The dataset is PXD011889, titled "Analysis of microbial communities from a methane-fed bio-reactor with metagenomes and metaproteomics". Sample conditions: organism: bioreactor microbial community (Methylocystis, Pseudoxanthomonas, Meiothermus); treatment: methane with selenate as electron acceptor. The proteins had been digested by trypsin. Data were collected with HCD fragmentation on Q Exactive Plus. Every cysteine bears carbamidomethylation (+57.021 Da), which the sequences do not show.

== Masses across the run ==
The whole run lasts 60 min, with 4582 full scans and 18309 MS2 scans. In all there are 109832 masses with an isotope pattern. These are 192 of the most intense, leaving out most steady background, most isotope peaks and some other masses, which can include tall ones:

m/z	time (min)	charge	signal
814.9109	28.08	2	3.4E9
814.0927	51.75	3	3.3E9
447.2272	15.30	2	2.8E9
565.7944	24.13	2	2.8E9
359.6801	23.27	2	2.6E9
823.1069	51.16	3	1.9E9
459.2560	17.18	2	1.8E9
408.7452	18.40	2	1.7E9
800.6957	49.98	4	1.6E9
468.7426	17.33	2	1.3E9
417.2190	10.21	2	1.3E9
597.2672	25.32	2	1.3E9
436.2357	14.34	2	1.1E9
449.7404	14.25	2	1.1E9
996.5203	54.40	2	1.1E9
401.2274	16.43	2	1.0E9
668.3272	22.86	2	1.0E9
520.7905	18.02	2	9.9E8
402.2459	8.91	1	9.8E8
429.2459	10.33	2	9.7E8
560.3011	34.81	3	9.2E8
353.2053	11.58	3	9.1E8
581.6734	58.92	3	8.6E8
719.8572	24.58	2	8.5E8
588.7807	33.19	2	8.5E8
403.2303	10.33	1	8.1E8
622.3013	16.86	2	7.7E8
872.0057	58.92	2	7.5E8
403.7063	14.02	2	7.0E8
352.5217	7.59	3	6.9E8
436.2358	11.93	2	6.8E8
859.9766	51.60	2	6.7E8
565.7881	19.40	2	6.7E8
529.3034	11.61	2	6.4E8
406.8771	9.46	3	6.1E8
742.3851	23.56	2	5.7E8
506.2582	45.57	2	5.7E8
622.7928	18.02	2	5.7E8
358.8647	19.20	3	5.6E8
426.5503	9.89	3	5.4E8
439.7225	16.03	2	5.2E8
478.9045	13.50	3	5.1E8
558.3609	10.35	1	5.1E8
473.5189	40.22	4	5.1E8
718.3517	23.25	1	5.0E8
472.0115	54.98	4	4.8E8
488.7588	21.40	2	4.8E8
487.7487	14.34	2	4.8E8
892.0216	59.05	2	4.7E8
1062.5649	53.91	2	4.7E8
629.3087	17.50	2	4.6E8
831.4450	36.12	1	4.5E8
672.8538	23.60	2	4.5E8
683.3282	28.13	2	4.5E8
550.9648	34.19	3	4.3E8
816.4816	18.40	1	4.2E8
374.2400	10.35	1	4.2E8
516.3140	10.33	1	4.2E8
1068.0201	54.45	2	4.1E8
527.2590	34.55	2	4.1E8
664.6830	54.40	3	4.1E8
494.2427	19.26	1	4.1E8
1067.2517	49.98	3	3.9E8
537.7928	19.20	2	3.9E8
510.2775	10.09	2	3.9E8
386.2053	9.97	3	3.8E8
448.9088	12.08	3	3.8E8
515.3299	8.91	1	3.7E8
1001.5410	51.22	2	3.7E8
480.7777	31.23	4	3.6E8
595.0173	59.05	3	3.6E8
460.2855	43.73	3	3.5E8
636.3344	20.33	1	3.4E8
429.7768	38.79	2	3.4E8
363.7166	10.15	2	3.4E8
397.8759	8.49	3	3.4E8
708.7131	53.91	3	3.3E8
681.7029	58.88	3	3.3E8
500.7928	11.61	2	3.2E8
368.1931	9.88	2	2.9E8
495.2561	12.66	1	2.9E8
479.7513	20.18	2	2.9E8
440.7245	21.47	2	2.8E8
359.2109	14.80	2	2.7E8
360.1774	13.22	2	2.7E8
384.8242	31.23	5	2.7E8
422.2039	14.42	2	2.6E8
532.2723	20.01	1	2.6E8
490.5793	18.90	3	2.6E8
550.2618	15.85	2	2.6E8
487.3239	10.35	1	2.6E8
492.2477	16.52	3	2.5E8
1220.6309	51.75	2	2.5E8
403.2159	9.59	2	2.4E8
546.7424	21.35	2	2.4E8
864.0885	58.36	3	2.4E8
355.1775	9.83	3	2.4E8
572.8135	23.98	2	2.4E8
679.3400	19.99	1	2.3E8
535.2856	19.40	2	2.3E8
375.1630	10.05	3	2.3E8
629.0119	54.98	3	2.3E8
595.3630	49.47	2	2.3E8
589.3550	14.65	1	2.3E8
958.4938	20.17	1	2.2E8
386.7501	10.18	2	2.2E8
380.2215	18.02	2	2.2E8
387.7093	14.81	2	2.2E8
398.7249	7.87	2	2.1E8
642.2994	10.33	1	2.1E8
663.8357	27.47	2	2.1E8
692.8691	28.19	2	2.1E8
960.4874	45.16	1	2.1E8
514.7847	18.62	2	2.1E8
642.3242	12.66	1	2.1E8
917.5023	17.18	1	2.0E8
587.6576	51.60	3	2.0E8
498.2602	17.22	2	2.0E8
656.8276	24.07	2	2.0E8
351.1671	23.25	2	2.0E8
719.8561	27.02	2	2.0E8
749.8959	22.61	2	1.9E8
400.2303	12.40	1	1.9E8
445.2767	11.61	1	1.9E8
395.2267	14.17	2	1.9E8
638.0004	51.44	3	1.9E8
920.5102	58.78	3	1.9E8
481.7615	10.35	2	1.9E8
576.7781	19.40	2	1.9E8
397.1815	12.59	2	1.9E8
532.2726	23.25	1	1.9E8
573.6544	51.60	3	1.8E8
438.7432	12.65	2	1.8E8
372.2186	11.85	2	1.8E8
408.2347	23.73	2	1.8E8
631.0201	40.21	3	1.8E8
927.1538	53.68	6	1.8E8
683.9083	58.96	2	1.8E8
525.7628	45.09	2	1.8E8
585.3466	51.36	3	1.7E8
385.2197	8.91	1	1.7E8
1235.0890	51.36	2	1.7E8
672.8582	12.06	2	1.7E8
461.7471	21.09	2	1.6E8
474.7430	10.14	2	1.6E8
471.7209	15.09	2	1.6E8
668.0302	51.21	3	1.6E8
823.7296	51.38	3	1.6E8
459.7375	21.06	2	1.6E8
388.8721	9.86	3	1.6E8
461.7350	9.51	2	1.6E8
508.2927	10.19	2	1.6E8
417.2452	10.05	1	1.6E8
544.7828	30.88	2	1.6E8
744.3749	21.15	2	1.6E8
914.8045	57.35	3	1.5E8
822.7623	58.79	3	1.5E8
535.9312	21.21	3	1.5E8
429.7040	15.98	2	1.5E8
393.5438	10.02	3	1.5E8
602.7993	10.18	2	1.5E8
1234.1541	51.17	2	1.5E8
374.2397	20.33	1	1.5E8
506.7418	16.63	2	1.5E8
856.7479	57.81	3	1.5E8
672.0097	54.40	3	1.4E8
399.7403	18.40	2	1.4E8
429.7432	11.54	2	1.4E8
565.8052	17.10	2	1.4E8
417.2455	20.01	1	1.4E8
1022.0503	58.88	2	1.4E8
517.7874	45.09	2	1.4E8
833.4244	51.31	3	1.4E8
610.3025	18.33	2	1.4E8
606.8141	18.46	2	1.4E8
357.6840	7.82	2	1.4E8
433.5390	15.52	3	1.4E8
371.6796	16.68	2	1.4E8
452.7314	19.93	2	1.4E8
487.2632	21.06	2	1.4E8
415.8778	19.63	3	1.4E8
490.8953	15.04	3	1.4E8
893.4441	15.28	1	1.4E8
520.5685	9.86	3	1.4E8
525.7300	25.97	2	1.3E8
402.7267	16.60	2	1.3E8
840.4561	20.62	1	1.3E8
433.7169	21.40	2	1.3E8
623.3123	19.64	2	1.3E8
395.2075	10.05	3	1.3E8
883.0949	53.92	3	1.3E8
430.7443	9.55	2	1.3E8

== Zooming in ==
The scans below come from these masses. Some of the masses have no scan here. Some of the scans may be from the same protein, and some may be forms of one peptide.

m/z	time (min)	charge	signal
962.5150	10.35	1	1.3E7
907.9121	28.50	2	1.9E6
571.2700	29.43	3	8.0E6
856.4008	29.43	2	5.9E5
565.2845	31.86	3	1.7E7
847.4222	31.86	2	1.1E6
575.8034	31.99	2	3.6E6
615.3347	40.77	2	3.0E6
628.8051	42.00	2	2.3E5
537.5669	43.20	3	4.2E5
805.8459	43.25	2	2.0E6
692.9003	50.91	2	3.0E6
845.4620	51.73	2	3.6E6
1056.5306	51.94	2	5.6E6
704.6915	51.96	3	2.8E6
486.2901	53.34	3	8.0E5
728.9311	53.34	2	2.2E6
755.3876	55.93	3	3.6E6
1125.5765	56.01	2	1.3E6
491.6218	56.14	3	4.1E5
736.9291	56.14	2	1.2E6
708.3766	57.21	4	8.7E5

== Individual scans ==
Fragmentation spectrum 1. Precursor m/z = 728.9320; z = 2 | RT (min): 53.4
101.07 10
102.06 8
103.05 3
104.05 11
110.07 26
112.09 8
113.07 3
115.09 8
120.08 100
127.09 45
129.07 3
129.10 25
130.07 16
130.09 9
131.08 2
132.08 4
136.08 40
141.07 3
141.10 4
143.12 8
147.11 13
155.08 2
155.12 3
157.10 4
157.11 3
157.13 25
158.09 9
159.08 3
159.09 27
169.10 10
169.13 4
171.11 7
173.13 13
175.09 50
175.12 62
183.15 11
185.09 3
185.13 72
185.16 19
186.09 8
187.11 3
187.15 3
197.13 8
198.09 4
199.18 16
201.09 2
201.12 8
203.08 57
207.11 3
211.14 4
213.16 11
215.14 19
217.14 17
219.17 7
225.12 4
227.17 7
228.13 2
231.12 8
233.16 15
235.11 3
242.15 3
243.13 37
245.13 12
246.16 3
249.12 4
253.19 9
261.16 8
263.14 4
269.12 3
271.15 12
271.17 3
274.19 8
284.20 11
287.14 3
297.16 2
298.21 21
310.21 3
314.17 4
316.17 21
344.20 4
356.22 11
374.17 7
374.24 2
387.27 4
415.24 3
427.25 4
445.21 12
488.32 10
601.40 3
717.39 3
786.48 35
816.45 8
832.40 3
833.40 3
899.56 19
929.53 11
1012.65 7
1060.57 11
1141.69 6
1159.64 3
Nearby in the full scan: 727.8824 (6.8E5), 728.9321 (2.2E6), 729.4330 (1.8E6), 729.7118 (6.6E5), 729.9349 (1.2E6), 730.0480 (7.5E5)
Sequence: AMLELIGQTLLVR (0.98)
Source protein: DUF155 domain-containing protein (LMG27198_19570, A0A9W6GU48, Methylocystis echinoides)
Fragment assignments:
m/z 175.12: y1 +R
m/z 274.19: y2 +V
m/z 387.27: y3 +L
m/z 601.40: y5 +TL
m/z 786.48: y7 +GQ
m/z 899.56: y8 +I
m/z 1012.65: y9 +L
m/z 1141.69: y10 +E
m/z 203.08: b2 +AM
m/z 316.17: b3 +L
m/z 445.21: b4 +E
m/z 157.11: y1-H2O
m/z 158.09: y1-NH3
m/z 175.09: a2
m/z 269.12: GQT-H2O internal
m/z 284.20: LIG internal
m/z 287.14: GQT internal
m/z 356.22: LEL internal
m/z 374.17: MLE internal
m/z 101.07: immonium Q
m/z 102.06: immonium E
m/z 104.05: immonium M
m/z 112.09: immonium R-NH3

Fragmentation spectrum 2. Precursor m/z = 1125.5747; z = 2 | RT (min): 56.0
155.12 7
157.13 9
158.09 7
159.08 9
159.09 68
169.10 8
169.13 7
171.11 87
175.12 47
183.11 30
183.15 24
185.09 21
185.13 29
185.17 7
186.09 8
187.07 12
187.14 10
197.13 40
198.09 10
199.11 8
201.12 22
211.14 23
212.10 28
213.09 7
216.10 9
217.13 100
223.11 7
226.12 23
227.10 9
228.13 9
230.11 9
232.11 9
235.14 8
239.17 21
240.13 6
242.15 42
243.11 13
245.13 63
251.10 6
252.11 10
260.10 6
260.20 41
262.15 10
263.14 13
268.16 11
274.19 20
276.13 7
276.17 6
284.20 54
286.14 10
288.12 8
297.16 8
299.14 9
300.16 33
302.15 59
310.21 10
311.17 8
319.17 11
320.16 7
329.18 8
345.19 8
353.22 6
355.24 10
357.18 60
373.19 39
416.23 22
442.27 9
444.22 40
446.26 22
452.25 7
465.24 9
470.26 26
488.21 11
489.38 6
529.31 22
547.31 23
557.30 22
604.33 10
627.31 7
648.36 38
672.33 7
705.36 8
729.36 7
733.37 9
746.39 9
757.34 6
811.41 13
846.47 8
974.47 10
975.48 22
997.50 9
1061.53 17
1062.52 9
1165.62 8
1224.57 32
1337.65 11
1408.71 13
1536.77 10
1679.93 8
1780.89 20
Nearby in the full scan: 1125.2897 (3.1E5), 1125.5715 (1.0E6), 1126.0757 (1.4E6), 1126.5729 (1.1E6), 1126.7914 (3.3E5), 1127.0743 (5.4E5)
Sequence: IGLADPFGAALYSYYTTGELK (0.99)
Source protein: Cysteine synthase A (F7D13_00430, A0ABX6EFH0, Methylocystis rosea)
Fragment assignments:
m/z 260.20: y2 +LK
m/z 446.26: y4 +GE
m/z 547.31: y5 +T
m/z 648.36: y6 +T
m/z 811.41: y7 +Y
m/z 974.47: y8 +Y
m/z 1061.53: y9 +S
m/z 1224.57: y10 +Y
m/z 1337.65: y11 +L
m/z 1408.71: y12 +A
m/z 1536.77: y14 +GA
m/z 1780.89: y16 +PF
m/z 171.11: b2 +IG
m/z 284.20: b3 +L
m/z 355.24: b4 +A
m/z 470.26: b5 +D
m/z 975.48: y18-NH3^2
m/z 452.25: b5-H2O
m/z 442.27: a5
m/z 242.15: GLA internal
m/z 276.13: FGA internal
m/z 288.12: TGE internal
m/z 300.16: LAD internal
m/z 302.15: PFG internal
m/z 357.18: GLAD internal
m/z 373.19: PFGA internal
m/z 444.22: PFGAA internal
m/z 557.30: PFGAAL internal

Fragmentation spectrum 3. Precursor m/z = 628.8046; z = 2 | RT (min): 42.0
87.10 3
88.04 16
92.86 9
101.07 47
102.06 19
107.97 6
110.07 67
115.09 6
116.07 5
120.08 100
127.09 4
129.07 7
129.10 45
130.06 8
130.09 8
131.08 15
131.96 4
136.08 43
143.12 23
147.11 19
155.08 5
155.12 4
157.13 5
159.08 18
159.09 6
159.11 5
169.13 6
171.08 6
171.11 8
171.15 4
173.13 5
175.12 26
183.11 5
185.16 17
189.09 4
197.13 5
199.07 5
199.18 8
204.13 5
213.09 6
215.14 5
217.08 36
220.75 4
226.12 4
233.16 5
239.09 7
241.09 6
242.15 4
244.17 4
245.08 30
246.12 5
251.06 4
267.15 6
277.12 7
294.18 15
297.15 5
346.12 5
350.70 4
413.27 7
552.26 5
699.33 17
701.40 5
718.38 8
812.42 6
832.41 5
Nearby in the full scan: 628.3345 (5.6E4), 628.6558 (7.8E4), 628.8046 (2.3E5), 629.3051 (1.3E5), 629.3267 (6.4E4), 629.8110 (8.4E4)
Sequence: not identified

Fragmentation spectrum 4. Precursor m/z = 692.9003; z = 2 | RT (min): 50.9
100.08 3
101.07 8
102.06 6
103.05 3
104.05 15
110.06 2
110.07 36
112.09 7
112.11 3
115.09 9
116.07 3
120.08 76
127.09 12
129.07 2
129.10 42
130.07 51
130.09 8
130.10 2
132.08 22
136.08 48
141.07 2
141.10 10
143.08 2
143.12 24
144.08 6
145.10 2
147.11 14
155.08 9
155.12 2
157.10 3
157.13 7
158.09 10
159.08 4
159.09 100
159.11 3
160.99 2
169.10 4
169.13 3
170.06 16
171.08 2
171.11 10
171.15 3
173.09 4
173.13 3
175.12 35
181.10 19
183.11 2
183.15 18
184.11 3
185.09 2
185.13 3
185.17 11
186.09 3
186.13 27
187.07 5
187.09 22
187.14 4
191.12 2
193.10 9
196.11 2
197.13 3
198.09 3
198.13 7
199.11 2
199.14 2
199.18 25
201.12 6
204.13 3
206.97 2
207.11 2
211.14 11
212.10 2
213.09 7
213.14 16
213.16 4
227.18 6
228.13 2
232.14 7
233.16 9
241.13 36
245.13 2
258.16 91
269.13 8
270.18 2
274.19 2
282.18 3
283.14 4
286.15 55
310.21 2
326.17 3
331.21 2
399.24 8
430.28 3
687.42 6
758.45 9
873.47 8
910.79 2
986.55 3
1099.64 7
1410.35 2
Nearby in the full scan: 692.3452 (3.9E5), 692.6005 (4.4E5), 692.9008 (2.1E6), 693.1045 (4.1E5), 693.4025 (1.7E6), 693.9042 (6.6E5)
Sequence: WVLIDASGLVVGR (0.99)
Source protein: Large ribosomal subunit protein uL13 (rplM, A0A9W6LRZ3, Methylocystis echinoides)
Fragment assignments:
m/z 175.12: y1 +R
m/z 232.14: y2 +G
m/z 331.21: y3 +V
m/z 430.28: y4 +V
m/z 687.42: y7 +SGL
m/z 758.45: y8 +A
m/z 873.47: y9 +D
m/z 986.55: y10 +I
m/z 1099.64: y11 +L
m/z 286.15: b2 +WV
m/z 399.24: b3 +L
m/z 158.09: y1-NH3
m/z 258.16: a2
m/z 270.18: GLV internal
m/z 112.09: immonium R-NH3
m/z 159.09: immonium W

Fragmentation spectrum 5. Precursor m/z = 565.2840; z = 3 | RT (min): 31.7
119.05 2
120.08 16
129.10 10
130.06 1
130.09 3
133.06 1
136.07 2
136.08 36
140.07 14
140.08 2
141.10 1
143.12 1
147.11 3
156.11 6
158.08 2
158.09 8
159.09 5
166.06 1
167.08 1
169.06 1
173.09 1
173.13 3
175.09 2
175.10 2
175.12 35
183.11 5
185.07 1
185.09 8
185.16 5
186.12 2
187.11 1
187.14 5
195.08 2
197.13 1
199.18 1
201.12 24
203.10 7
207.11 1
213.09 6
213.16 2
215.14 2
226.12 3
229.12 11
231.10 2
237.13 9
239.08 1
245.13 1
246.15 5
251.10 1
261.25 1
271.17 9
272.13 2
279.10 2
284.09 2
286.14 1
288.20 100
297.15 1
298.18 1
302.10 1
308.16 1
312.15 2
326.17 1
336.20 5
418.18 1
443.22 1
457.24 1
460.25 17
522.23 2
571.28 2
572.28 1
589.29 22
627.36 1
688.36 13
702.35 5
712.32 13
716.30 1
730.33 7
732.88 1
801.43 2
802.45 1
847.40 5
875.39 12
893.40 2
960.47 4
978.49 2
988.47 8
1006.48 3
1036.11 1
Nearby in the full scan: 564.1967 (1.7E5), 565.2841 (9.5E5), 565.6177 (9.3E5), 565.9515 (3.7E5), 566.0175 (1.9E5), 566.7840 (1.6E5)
Sequence: ETIDRDYLVEGDLR (0.99)
Source protein: Small ribosomal subunit protein uS13 (rpsM, A0A9W6LTE9, Methylocystis echinoides)
Fragment assignments:
m/z 175.12: y1 +R
m/z 288.20: y2 +L
m/z 460.25: y4 +GD
m/z 589.29: y5 +E
m/z 688.36: y6 +V
m/z 231.10: b2 +ET
m/z 308.16: b5^2 +IDR
m/z 730.33: b6 +D
m/z 893.40: b7 +Y
m/z 1006.48: b8 +L
m/z 158.09: y1-NH3
m/z 271.17: y2-NH3
m/z 443.22: y4-NH3
m/z 571.28: y5-H2O
m/z 213.09: b2-H2O
m/z 326.17: b3-H2O
m/z 712.32: b6-H2O
m/z 875.39: b7-H2O
m/z 988.47: b8-H2O
m/z 203.10: a2
m/z 978.49: a8
m/z 185.16: LV-CO internal
m/z 187.14: TI-CO internal
m/z 197.13: TI-H2O internal
m/z 201.12: ID-CO internal
m/z 213.16: LV internal
m/z 215.14: TI internal
m/z 229.12: ID internal
m/z 251.10: DY-CO internal
m/z 272.13: DR internal
m/z 279.10: DY internal
m/z 284.09: EGD-H2O internal
m/z 286.14: VEG internal
m/z 302.10: EGD internal
m/z 136.08: immonium Y

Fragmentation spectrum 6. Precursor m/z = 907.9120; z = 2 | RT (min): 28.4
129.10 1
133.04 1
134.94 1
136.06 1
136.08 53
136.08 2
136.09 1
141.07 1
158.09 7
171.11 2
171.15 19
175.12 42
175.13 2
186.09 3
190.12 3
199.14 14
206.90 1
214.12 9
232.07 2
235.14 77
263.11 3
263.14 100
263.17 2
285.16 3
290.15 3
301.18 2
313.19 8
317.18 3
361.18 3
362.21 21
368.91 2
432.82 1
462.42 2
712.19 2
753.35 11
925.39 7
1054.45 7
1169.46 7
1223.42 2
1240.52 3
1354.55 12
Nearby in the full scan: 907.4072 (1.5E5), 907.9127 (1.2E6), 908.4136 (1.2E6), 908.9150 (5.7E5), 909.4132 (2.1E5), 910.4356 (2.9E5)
Sequence: YVVVNADEGDSGTFADR (0.99)
Source protein: Formate dehydrogenase subunit beta (fdsB, A0A9W6LR70, Methylocystis echinoides)
Fragment assignments:
m/z 175.12: y1 +R
m/z 290.15: y2 +D
m/z 361.18: y3 +A
m/z 753.35: y7
m/z 925.39: y9 +GD
m/z 1054.45: y10 +E
m/z 1169.46: y11 +D
m/z 1354.55: y13 +NA
m/z 263.14: b2 +YV
m/z 362.21: b3 +V
m/z 158.09: y1-NH3
m/z 235.14: a2
m/z 171.15: VV-CO internal
m/z 186.09: NA internal
m/z 199.14: VV internal
m/z 214.12: VN internal
m/z 285.16: VNA internal
m/z 313.19: VVN internal
m/z 136.08: immonium Y

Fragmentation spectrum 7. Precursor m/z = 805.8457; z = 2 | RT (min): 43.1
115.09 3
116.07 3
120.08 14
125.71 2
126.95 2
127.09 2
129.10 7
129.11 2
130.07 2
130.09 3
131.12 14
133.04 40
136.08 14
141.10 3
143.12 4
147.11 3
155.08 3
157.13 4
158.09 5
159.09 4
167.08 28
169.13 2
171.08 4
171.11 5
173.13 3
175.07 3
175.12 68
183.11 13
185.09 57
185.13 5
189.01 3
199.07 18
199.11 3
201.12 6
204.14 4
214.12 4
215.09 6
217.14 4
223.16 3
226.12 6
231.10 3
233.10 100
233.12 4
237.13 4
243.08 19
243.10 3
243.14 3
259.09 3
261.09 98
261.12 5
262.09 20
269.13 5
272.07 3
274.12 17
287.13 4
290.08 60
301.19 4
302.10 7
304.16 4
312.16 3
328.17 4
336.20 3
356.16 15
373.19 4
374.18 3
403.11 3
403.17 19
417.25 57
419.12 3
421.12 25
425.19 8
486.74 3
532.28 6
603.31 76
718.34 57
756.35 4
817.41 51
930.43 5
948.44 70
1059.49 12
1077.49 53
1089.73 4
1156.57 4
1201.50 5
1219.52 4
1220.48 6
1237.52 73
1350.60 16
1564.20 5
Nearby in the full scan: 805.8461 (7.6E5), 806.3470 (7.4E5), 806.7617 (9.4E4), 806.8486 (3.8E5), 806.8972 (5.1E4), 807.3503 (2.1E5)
Sequence: EMICEMVDADLER (0.99)
Source protein: GDP-mannose 4,6-dehydratase (gmd, A0A3G8M7U0, Methylocystis rosea)
Fragment assignments:
m/z 175.12: y1 +R
m/z 304.16: y2 +E
m/z 417.25: y3 +L
m/z 532.28: y4 +D
m/z 603.31: y5 +A
m/z 718.34: y6 +D
m/z 817.41: y7 +V
m/z 948.44: y8 +M
m/z 1077.49: y9 +E
m/z 1237.52: y10 +C
m/z 1350.60: y11 +I
m/z 261.09: b2 +EM
m/z 374.18: b3 +I
m/z 158.09: y1-NH3
m/z 287.13: y2-NH3
m/z 930.43: y8-H2O
m/z 1059.49: y9-H2O
m/z 1219.52: y10-H2O
m/z 1220.48: y10-NH3
m/z 243.08: b2-H2O
m/z 356.16: b3-H2O
m/z 233.10: a2
m/z 243.14: LE internal
m/z 262.09: CE-CO internal
m/z 272.07: CE-H2O internal
m/z 274.12: IC internal
m/z 290.08: CE internal
m/z 302.10: DAD internal
m/z 403.17: ICE internal
m/z 421.12: CEM internal
m/z 129.11: immonium R
m/z 133.04: immonium C(cam)

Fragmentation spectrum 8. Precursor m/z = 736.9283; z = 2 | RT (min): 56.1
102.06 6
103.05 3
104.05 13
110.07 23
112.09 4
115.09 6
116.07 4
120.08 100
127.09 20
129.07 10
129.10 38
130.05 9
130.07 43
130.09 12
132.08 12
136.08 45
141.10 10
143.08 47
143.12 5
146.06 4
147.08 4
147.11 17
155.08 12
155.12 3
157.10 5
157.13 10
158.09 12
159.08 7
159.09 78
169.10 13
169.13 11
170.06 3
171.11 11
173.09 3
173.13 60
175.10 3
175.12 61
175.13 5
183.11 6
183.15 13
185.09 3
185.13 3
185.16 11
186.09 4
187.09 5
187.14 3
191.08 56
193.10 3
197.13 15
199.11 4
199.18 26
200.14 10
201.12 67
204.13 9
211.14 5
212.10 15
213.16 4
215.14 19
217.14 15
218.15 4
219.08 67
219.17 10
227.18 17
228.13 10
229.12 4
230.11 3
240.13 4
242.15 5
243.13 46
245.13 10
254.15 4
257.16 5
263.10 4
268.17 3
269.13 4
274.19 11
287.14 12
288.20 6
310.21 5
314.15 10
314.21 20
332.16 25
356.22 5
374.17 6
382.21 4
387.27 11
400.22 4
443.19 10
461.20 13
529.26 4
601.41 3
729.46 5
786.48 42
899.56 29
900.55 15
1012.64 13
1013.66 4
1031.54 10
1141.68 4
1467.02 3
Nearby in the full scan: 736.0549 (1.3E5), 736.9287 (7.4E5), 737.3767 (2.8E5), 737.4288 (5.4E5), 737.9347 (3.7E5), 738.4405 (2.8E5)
Compared with scan 1, this peptide measures about 15.99 Da heavier. Shared peaks include that scan's y1, y2, y3, y5, y7, y8, y9 and y10. Shifted by that mass: scan 1's b2 to 219.08, b3 to 332.16, b4 to 461.20.
Sequence: AM(+15.99)LELIGQTLLVR (0.99)
Source protein: DUF155 domain-containing protein (LMG27198_19570, A0A9W6GU48, Methylocystis echinoides)
Fragment assignments:
m/z 175.12: y1 +R
m/z 274.19: y2 +V
m/z 387.27: y3 +L
m/z 601.41: y5 +TL
m/z 729.46: y6 +Q
m/z 786.48: y7 +G
m/z 899.56: y8 +I
m/z 1012.64: y9 +L
m/z 1141.68: y10 +E
m/z 219.08: b2 +AM(+15.99)
m/z 332.16: b3 +L
m/z 461.20: b4 +E
m/z 158.09: y1-NH3
m/z 257.16: y2-NH3
m/z 155.08: b2-CH4SO
m/z 268.17: b3-CH4SO
m/z 314.15: b3-H2O
m/z 443.19: b4-H2O
m/z 191.08: a2
m/z 356.22: LEL internal
m/z 400.22: IGQT internal
m/z 102.06: immonium E
m/z 104.05: immonium M
m/z 112.09: immonium R-NH3

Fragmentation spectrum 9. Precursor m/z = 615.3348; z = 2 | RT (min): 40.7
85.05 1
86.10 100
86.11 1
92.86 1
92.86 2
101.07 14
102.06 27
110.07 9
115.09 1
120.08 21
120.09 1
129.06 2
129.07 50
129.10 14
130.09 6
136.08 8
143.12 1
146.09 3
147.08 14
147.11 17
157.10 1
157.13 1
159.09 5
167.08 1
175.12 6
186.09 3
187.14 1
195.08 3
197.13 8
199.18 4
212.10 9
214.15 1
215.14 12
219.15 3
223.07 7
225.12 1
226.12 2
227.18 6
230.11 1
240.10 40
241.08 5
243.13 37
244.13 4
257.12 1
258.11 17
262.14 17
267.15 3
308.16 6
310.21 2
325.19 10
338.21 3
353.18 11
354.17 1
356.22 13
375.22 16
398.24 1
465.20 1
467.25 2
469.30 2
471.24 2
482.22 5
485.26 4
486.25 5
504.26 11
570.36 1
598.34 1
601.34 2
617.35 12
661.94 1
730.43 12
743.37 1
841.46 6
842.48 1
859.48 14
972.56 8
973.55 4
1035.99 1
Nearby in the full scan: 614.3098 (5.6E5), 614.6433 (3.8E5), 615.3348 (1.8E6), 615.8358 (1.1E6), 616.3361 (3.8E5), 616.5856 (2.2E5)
Sequence: EQIELLELDK (0.99)
Source protein: DUF1016 domain-containing protein (EA660_05695, A0A4Q8LCU9, Pseudoxanthomonas winnipegensis)
Fragment assignments:
m/z 147.11: y1 +K
m/z 262.14: y2 +D
m/z 375.22: y3 +L
m/z 504.26: y4 +E
m/z 617.35: y5 +L
m/z 730.43: y6 +L
m/z 859.48: y7 +E
m/z 972.56: y8 +I
m/z 258.11: b2 +EQ
m/z 129.10: y1-H2O
m/z 130.09: y1-NH3
m/z 244.13: y2-H2O
m/z 486.25: y4-H2O
m/z 841.46: y7-H2O
m/z 240.10: b2-H2O
m/z 241.08: b2-NH3
m/z 353.18: b3-H2O
m/z 354.17: b3-NH3
m/z 482.22: b4-H2O
m/z 102.06: a1
m/z 230.11: a2
m/z 199.18: LL-CO internal
m/z 215.14: IE-CO internal
m/z 225.12: IE-H2O internal
m/z 227.18: LL internal
m/z 243.13: IE internal
m/z 338.21: IEL-H2O internal
m/z 356.22: IEL internal
m/z 469.30: IELL internal
m/z 471.24: LELD internal
m/z 485.26: ELLE internal
m/z 86.10: immonium L/I
m/z 101.07: immonium Q

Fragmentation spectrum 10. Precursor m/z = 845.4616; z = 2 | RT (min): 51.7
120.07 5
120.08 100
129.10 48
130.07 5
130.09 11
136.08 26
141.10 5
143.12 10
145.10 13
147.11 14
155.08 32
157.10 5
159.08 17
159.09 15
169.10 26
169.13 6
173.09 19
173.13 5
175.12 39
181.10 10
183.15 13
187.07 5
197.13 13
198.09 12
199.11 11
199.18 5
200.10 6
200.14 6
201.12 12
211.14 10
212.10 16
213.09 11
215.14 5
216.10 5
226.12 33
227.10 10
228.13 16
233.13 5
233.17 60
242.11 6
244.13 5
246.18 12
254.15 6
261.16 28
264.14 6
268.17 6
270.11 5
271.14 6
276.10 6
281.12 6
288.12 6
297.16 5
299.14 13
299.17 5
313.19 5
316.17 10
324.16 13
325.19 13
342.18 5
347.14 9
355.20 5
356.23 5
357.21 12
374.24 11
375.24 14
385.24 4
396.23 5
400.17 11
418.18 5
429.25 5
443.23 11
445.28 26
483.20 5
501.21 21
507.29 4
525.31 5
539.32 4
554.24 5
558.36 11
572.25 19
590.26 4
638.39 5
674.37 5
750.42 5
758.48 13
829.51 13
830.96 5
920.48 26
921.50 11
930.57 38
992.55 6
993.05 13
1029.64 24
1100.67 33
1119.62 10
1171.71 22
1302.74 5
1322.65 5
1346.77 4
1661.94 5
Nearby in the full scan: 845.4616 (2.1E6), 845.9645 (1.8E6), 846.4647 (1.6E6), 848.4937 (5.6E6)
Sequence: ATASGMAAVTASLLAQVK (0.99)
Source protein: O-succinylhomoserine sulfhydrylase (metZ, A0A9W6GW04, Methylocystis echinoides)
Fragment assignments:
m/z 147.11: y1 +K
m/z 246.18: y2 +V
m/z 374.24: y3 +Q
m/z 445.28: y4 +A
m/z 558.36: y5 +L
m/z 758.48: y7 +SL
m/z 829.51: y8 +A
m/z 930.57: y9 +T
m/z 1029.64: y10 +V
m/z 1100.67: y11 +A
m/z 1171.71: y12 +A
m/z 1302.74: y13 +M
m/z 173.09: b2 +AT
m/z 244.13: b3 +A
m/z 590.26: b7
m/z 129.10: y1-H2O
m/z 130.09: y1-NH3
m/z 356.23: y3-H2O
m/z 357.21: y3-NH3
m/z 750.42: y16-H2O^2
m/z 155.08: b2-H2O
m/z 226.12: b3-H2O
m/z 501.21: b6-H2O
m/z 572.25: b7-H2O
m/z 145.10: a2
m/z 198.09: ASG-H2O internal
m/z 216.10: ASG internal
m/z 276.10: SGM internal
m/z 299.17: AQV internal
m/z 313.19: LAQ internal
m/z 347.14: ASGM internal
m/z 385.24: ASLL internal

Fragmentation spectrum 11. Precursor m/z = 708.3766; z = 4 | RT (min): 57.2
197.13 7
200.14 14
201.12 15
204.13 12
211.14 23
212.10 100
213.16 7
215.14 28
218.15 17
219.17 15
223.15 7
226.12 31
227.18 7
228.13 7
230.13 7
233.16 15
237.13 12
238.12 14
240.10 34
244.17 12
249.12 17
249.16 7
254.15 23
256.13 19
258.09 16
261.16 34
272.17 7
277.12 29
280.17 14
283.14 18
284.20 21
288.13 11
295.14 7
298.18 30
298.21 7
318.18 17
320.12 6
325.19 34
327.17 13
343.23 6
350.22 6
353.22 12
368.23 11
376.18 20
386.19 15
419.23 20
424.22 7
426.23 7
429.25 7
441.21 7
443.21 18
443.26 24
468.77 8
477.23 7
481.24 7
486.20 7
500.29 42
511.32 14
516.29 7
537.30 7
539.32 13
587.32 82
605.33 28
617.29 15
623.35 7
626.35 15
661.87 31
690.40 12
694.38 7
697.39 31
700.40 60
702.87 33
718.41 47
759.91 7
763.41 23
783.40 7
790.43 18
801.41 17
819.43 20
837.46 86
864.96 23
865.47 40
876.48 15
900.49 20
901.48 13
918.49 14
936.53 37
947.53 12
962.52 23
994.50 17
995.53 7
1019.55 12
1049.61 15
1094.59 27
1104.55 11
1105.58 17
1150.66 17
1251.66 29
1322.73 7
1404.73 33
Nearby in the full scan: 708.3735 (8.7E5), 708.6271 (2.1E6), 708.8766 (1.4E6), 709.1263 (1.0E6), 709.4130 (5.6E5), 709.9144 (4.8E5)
Sequence: KTLFN(+0.98)IFEQEWAATTLVHISGPQAK (0.95)
Source protein: ABC transporter ATP-binding protein/permease (EHO51_18765, A0A3G8MAH3, Methylocystis rosea)
Fragment assignments:
m/z 218.15: y2 +AK
m/z 443.26: y4 +PQ
m/z 500.29: y5 +G
m/z 587.32: y6 +S
m/z 700.40: y7 +I
m/z 837.46: y8 +H
m/z 419.23: y8^2
m/z 936.53: y9 +V
m/z 468.77: y9^2
m/z 1049.61: y10 +L
m/z 1150.66: y11 +T
m/z 626.35: y12^2 +T
m/z 1322.73: y13 +A
m/z 661.87: y13^2
m/z 697.39: y14^2 +A
m/z 790.43: y15^2 +W
m/z 901.48: y24^3
m/z 343.23: b3 +KTL
m/z 605.33: b5 +FN(+0.98)
m/z 718.41: b6 +I
m/z 865.47: b7 +F
m/z 200.14: y2-H2O
m/z 201.12: y2-NH3
m/z 426.23: y4-NH3
m/z 283.14: GPQ internal
m/z 350.22: LVH internal
m/z 376.18: LFN(+0.98) internal
m/z 477.23: TLFN(+0.98) internal

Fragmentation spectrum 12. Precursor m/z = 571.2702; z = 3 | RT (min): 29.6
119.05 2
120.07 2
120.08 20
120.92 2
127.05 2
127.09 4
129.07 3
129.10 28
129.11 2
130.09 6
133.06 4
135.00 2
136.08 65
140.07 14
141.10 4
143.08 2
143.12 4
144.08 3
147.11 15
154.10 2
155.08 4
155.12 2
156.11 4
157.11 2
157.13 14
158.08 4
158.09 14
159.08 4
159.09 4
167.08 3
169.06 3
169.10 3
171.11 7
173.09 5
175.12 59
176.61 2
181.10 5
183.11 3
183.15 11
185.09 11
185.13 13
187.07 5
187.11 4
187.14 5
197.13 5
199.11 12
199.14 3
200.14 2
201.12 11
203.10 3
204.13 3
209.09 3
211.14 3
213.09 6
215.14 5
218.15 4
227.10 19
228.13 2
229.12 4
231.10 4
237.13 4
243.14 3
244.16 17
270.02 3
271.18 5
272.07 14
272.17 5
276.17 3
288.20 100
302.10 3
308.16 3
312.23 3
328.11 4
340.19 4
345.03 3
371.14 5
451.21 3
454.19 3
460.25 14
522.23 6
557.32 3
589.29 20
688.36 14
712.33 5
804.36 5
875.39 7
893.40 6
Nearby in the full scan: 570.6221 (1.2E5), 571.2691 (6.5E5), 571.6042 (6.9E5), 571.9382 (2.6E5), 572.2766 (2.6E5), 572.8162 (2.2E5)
Sequence: ETIDRDYMVEGDLR (0.99)
Source protein: a variant or close relative of Small ribosomal subunit protein uS13 (rpsM, A0A9W6LTE9, Methylocystis echinoides)
Fragment assignments:
m/z 175.12: y1 +R
m/z 288.20: y2 +L
m/z 460.25: y4 +GD
m/z 589.29: y5 +E
m/z 688.36: y6 +V
m/z 231.10: b2 +ET
m/z 308.16: b5^2 +IDR
m/z 893.40: b7 +DY
m/z 157.11: y1-H2O
m/z 158.09: y1-NH3
m/z 271.18: y2-NH3
m/z 213.09: b2-H2O
m/z 712.33: b6-H2O
m/z 875.39: b7-H2O
m/z 203.10: a2
m/z 159.08: EG-CO internal
m/z 169.06: EG-H2O internal
m/z 187.07: EG internal
m/z 187.14: TI-CO internal
m/z 197.13: TI-H2O internal
m/z 201.12: ID-CO internal
m/z 215.14: TI internal
m/z 229.12: ID internal
m/z 302.10: EGD internal
m/z 136.08: immonium Y

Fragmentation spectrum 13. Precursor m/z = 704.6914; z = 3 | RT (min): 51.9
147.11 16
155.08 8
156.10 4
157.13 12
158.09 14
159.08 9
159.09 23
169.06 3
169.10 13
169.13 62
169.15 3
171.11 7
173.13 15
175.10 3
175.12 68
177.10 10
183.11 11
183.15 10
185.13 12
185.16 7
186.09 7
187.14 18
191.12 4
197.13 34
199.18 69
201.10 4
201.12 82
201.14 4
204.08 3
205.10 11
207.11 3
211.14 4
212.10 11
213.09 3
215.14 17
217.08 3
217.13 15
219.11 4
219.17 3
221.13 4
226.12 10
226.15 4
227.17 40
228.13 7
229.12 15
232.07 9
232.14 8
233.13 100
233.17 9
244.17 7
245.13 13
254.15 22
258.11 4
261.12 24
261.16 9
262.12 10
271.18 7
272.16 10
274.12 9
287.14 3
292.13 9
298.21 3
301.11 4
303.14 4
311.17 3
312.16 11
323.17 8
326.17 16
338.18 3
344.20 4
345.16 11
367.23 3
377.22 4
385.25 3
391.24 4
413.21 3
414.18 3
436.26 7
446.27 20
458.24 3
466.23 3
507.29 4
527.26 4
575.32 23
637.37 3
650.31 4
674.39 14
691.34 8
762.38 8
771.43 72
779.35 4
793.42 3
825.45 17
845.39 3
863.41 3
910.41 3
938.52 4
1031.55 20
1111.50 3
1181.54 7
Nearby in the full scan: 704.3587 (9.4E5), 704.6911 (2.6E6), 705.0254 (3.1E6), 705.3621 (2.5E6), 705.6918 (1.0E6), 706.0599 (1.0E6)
Sequence: FGSLCALGGFAPYPVESALR (0.90)
Source protein: Formate dehydrogenase subunit beta (fdsB, A0A9W6LR70, Methylocystis echinoides)
Fragment assignments:
m/z 175.12: y1 +R
m/z 446.27: y4 +SAL
m/z 575.32: y5 +E
m/z 674.39: y6 +V
m/z 771.43: y7 +P
m/z 1031.55: y9 +PY
m/z 205.10: b2 +FG
m/z 292.13: b3 +S
m/z 863.41: b9
m/z 158.09: y1-NH3
m/z 271.18: y2-NH3
m/z 377.22: y7-H2O^2
m/z 274.12: b3-H2O
m/z 845.39: b9-H2O
m/z 177.10: a2
m/z 228.13: LGG internal
m/z 254.15: SAL-H2O internal
m/z 262.12: GGF internal
m/z 272.16: SAL internal
m/z 326.17: PVE internal
m/z 345.16: LCA internal
m/z 458.24: LCAL internal

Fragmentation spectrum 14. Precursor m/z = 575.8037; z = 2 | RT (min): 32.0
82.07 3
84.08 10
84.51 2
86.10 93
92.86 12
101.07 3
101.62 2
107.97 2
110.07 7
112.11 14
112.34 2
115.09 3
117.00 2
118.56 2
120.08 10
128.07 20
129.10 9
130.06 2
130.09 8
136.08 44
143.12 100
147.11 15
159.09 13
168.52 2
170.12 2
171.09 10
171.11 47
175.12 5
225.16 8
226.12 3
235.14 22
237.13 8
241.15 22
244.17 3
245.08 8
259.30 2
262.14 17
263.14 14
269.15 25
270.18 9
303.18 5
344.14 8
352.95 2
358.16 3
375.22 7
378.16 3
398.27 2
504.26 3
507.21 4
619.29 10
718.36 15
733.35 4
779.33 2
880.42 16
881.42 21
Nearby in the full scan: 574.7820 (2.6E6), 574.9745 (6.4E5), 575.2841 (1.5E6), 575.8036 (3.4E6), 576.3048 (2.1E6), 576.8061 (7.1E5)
Sequence: GIVYVDEIDK (0.99)
Source protein: ATP-dependent Clp protease ATP-binding subunit ClpX (clpX, A0A9W6GRY5, Methylocystis echinoides)
Fragment assignments:
m/z 147.11: y1 +K
m/z 262.14: y2 +D
m/z 375.22: y3 +I
m/z 504.26: y4 +E
m/z 619.29: y5 +D
m/z 718.36: y6 +V
m/z 881.42: y7 +Y
m/z 171.11: b2 +GI
m/z 270.18: b3 +V
m/z 129.10: y1-H2O
m/z 130.09: y1-NH3
m/z 143.12: a2
m/z 235.14: VY-CO internal
m/z 245.08: DE internal
m/z 263.14: VY internal
m/z 344.14: VDE internal
m/z 358.16: DEI internal
m/z 378.16: YVD internal
m/z 507.21: YVDE internal
m/z 84.08: immonium K-NH3
m/z 86.10: immonium L/I
m/z 136.08: immonium Y

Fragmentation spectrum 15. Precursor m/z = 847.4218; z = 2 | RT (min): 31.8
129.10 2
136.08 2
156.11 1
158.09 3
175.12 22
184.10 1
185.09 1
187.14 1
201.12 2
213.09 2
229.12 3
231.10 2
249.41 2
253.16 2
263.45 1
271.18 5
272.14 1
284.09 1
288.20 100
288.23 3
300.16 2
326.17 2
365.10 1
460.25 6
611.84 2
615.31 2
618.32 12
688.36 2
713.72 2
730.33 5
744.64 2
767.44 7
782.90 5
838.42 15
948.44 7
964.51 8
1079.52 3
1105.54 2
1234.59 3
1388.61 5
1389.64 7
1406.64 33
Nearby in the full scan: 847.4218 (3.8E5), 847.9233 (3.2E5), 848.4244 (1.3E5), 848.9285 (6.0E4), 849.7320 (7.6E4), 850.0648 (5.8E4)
The same neutral mass as scan 5, at another charge and at about the same time. The peaks in common include scan 5's b2, b6, y1, y2, y4 and y6.
Sequence: ETIDRDYLVEGDLR (0.99)
Source protein: Small ribosomal subunit protein uS13 (rpsM, A0A9W6LTE9, Methylocystis echinoides)
Fragment assignments:
m/z 175.12: y1 +R
m/z 288.20: y2 +L
m/z 460.25: y4 +GD
m/z 688.36: y6 +VE
m/z 964.51: y8 +YL
m/z 1079.52: y9 +D
m/z 618.32: y10^2 +R
m/z 782.90: y13^2 +TID
m/z 231.10: b2 +ET
m/z 615.31: b5 +IDR
m/z 730.33: b6 +D
m/z 1105.54: b9 +YLV
m/z 1234.59: b10 +E
m/z 1406.64: b12 +GD
m/z 158.09: y1-NH3
m/z 271.18: y2-NH3
m/z 213.09: b2-H2O
m/z 326.17: b3-H2O
m/z 1388.61: b12-H2O
m/z 838.42: p-H2O^2
m/z 201.12: ID-CO internal
m/z 229.12: ID internal
m/z 136.08: immonium Y

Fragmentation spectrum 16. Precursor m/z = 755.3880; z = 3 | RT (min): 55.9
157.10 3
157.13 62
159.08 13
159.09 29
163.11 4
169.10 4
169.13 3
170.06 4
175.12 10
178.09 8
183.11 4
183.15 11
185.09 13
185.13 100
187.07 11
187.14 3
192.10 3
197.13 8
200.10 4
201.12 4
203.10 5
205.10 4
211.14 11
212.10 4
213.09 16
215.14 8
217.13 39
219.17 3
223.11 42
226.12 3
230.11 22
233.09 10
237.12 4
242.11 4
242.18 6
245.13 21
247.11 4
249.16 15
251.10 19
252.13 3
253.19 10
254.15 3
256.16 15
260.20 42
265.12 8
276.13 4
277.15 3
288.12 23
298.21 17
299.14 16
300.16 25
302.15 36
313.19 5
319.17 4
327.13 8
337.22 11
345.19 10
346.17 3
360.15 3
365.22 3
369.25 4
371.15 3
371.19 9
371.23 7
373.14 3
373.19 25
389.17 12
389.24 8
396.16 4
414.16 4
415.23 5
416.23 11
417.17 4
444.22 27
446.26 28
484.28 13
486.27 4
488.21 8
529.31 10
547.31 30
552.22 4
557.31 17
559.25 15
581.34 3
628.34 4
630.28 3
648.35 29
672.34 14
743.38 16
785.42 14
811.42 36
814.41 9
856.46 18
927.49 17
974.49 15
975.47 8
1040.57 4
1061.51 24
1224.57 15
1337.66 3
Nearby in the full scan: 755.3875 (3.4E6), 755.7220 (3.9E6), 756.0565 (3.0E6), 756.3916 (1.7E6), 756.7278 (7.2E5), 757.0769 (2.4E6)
Sequence: no confident match

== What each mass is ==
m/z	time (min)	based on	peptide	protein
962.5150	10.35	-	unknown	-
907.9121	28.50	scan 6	YVVVNADEGDSGTFADR	fdsB
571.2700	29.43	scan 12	ETIDRDYMVEGDLR	a variant or close relative of rpsM
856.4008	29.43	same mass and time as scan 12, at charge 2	ETIDRDYMVEGDLR	a variant or close relative of rpsM
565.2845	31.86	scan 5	ETIDRDYLVEGDLR	rpsM
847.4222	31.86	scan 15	ETIDRDYLVEGDLR	rpsM
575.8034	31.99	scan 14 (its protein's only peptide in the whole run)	GIVYVDEIDK	clpX (rests on one peptide)
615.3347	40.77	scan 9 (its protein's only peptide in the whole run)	EQIELLELDK	DUF1016 domain-containing protein (A0A4Q8LCU9) (rests on one peptide)
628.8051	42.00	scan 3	unknown	-
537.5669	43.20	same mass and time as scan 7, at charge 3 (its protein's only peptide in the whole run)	EMICEMVDADLER	gmd (rests on one peptide)
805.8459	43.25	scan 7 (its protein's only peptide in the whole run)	EMICEMVDADLER	gmd (rests on one peptide)
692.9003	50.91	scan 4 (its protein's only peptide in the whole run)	WVLIDASGLVVGR	rplM (rests on one peptide)
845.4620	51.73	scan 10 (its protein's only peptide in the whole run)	ATASGMAAVTASLLAQVK	metZ (rests on one peptide)
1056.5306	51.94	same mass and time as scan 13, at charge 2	FGSLCALGGFAPYPVESALR	fdsB
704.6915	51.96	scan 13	FGSLCALGGFAPYPVESALR	fdsB
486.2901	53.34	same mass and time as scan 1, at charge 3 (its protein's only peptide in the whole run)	AMLELIGQTLLVR	DUF155 domain-containing protein (A0A9W6GU48) (rests on one peptide)
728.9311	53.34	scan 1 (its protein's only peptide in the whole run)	AMLELIGQTLLVR	DUF155 domain-containing protein (A0A9W6GU48) (rests on one peptide)
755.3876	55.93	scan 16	unknown	-
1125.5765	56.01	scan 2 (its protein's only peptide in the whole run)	IGLADPFGAALYSYYTTGELK	Cysteine synthase A (A0ABX6EFH0) (rests on one peptide)
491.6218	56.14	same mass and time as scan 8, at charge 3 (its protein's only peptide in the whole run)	AM(+15.99)LELIGQTLLVR	DUF155 domain-containing protein (A0A9W6GU48) (rests on one peptide)
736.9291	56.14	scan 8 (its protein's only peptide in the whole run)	AM(+15.99)LELIGQTLLVR	DUF155 domain-containing protein (A0A9W6GU48) (rests on one peptide)
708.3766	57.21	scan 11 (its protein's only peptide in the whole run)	KTLFN(+0.98)IFEQEWAATTLVHISGPQAK	ABC transporter ATP-binding protein/permease (A0A3G8MAH3) (rests on one peptide)

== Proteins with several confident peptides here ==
- Scans 5, 12 and 15: 2 peptides of Small ribosomal subunit protein uS13 (rpsM, A0A9W6LTE9, Methylocystis echinoides) or of its close relatives.
- Scans 6 and 13: 2 peptides of Formate dehydrogenase subunit beta (fdsB, A0A9W6LR70, Methylocystis echinoides). These scans cover residues 175-191 and 482-501 of its 516 residues.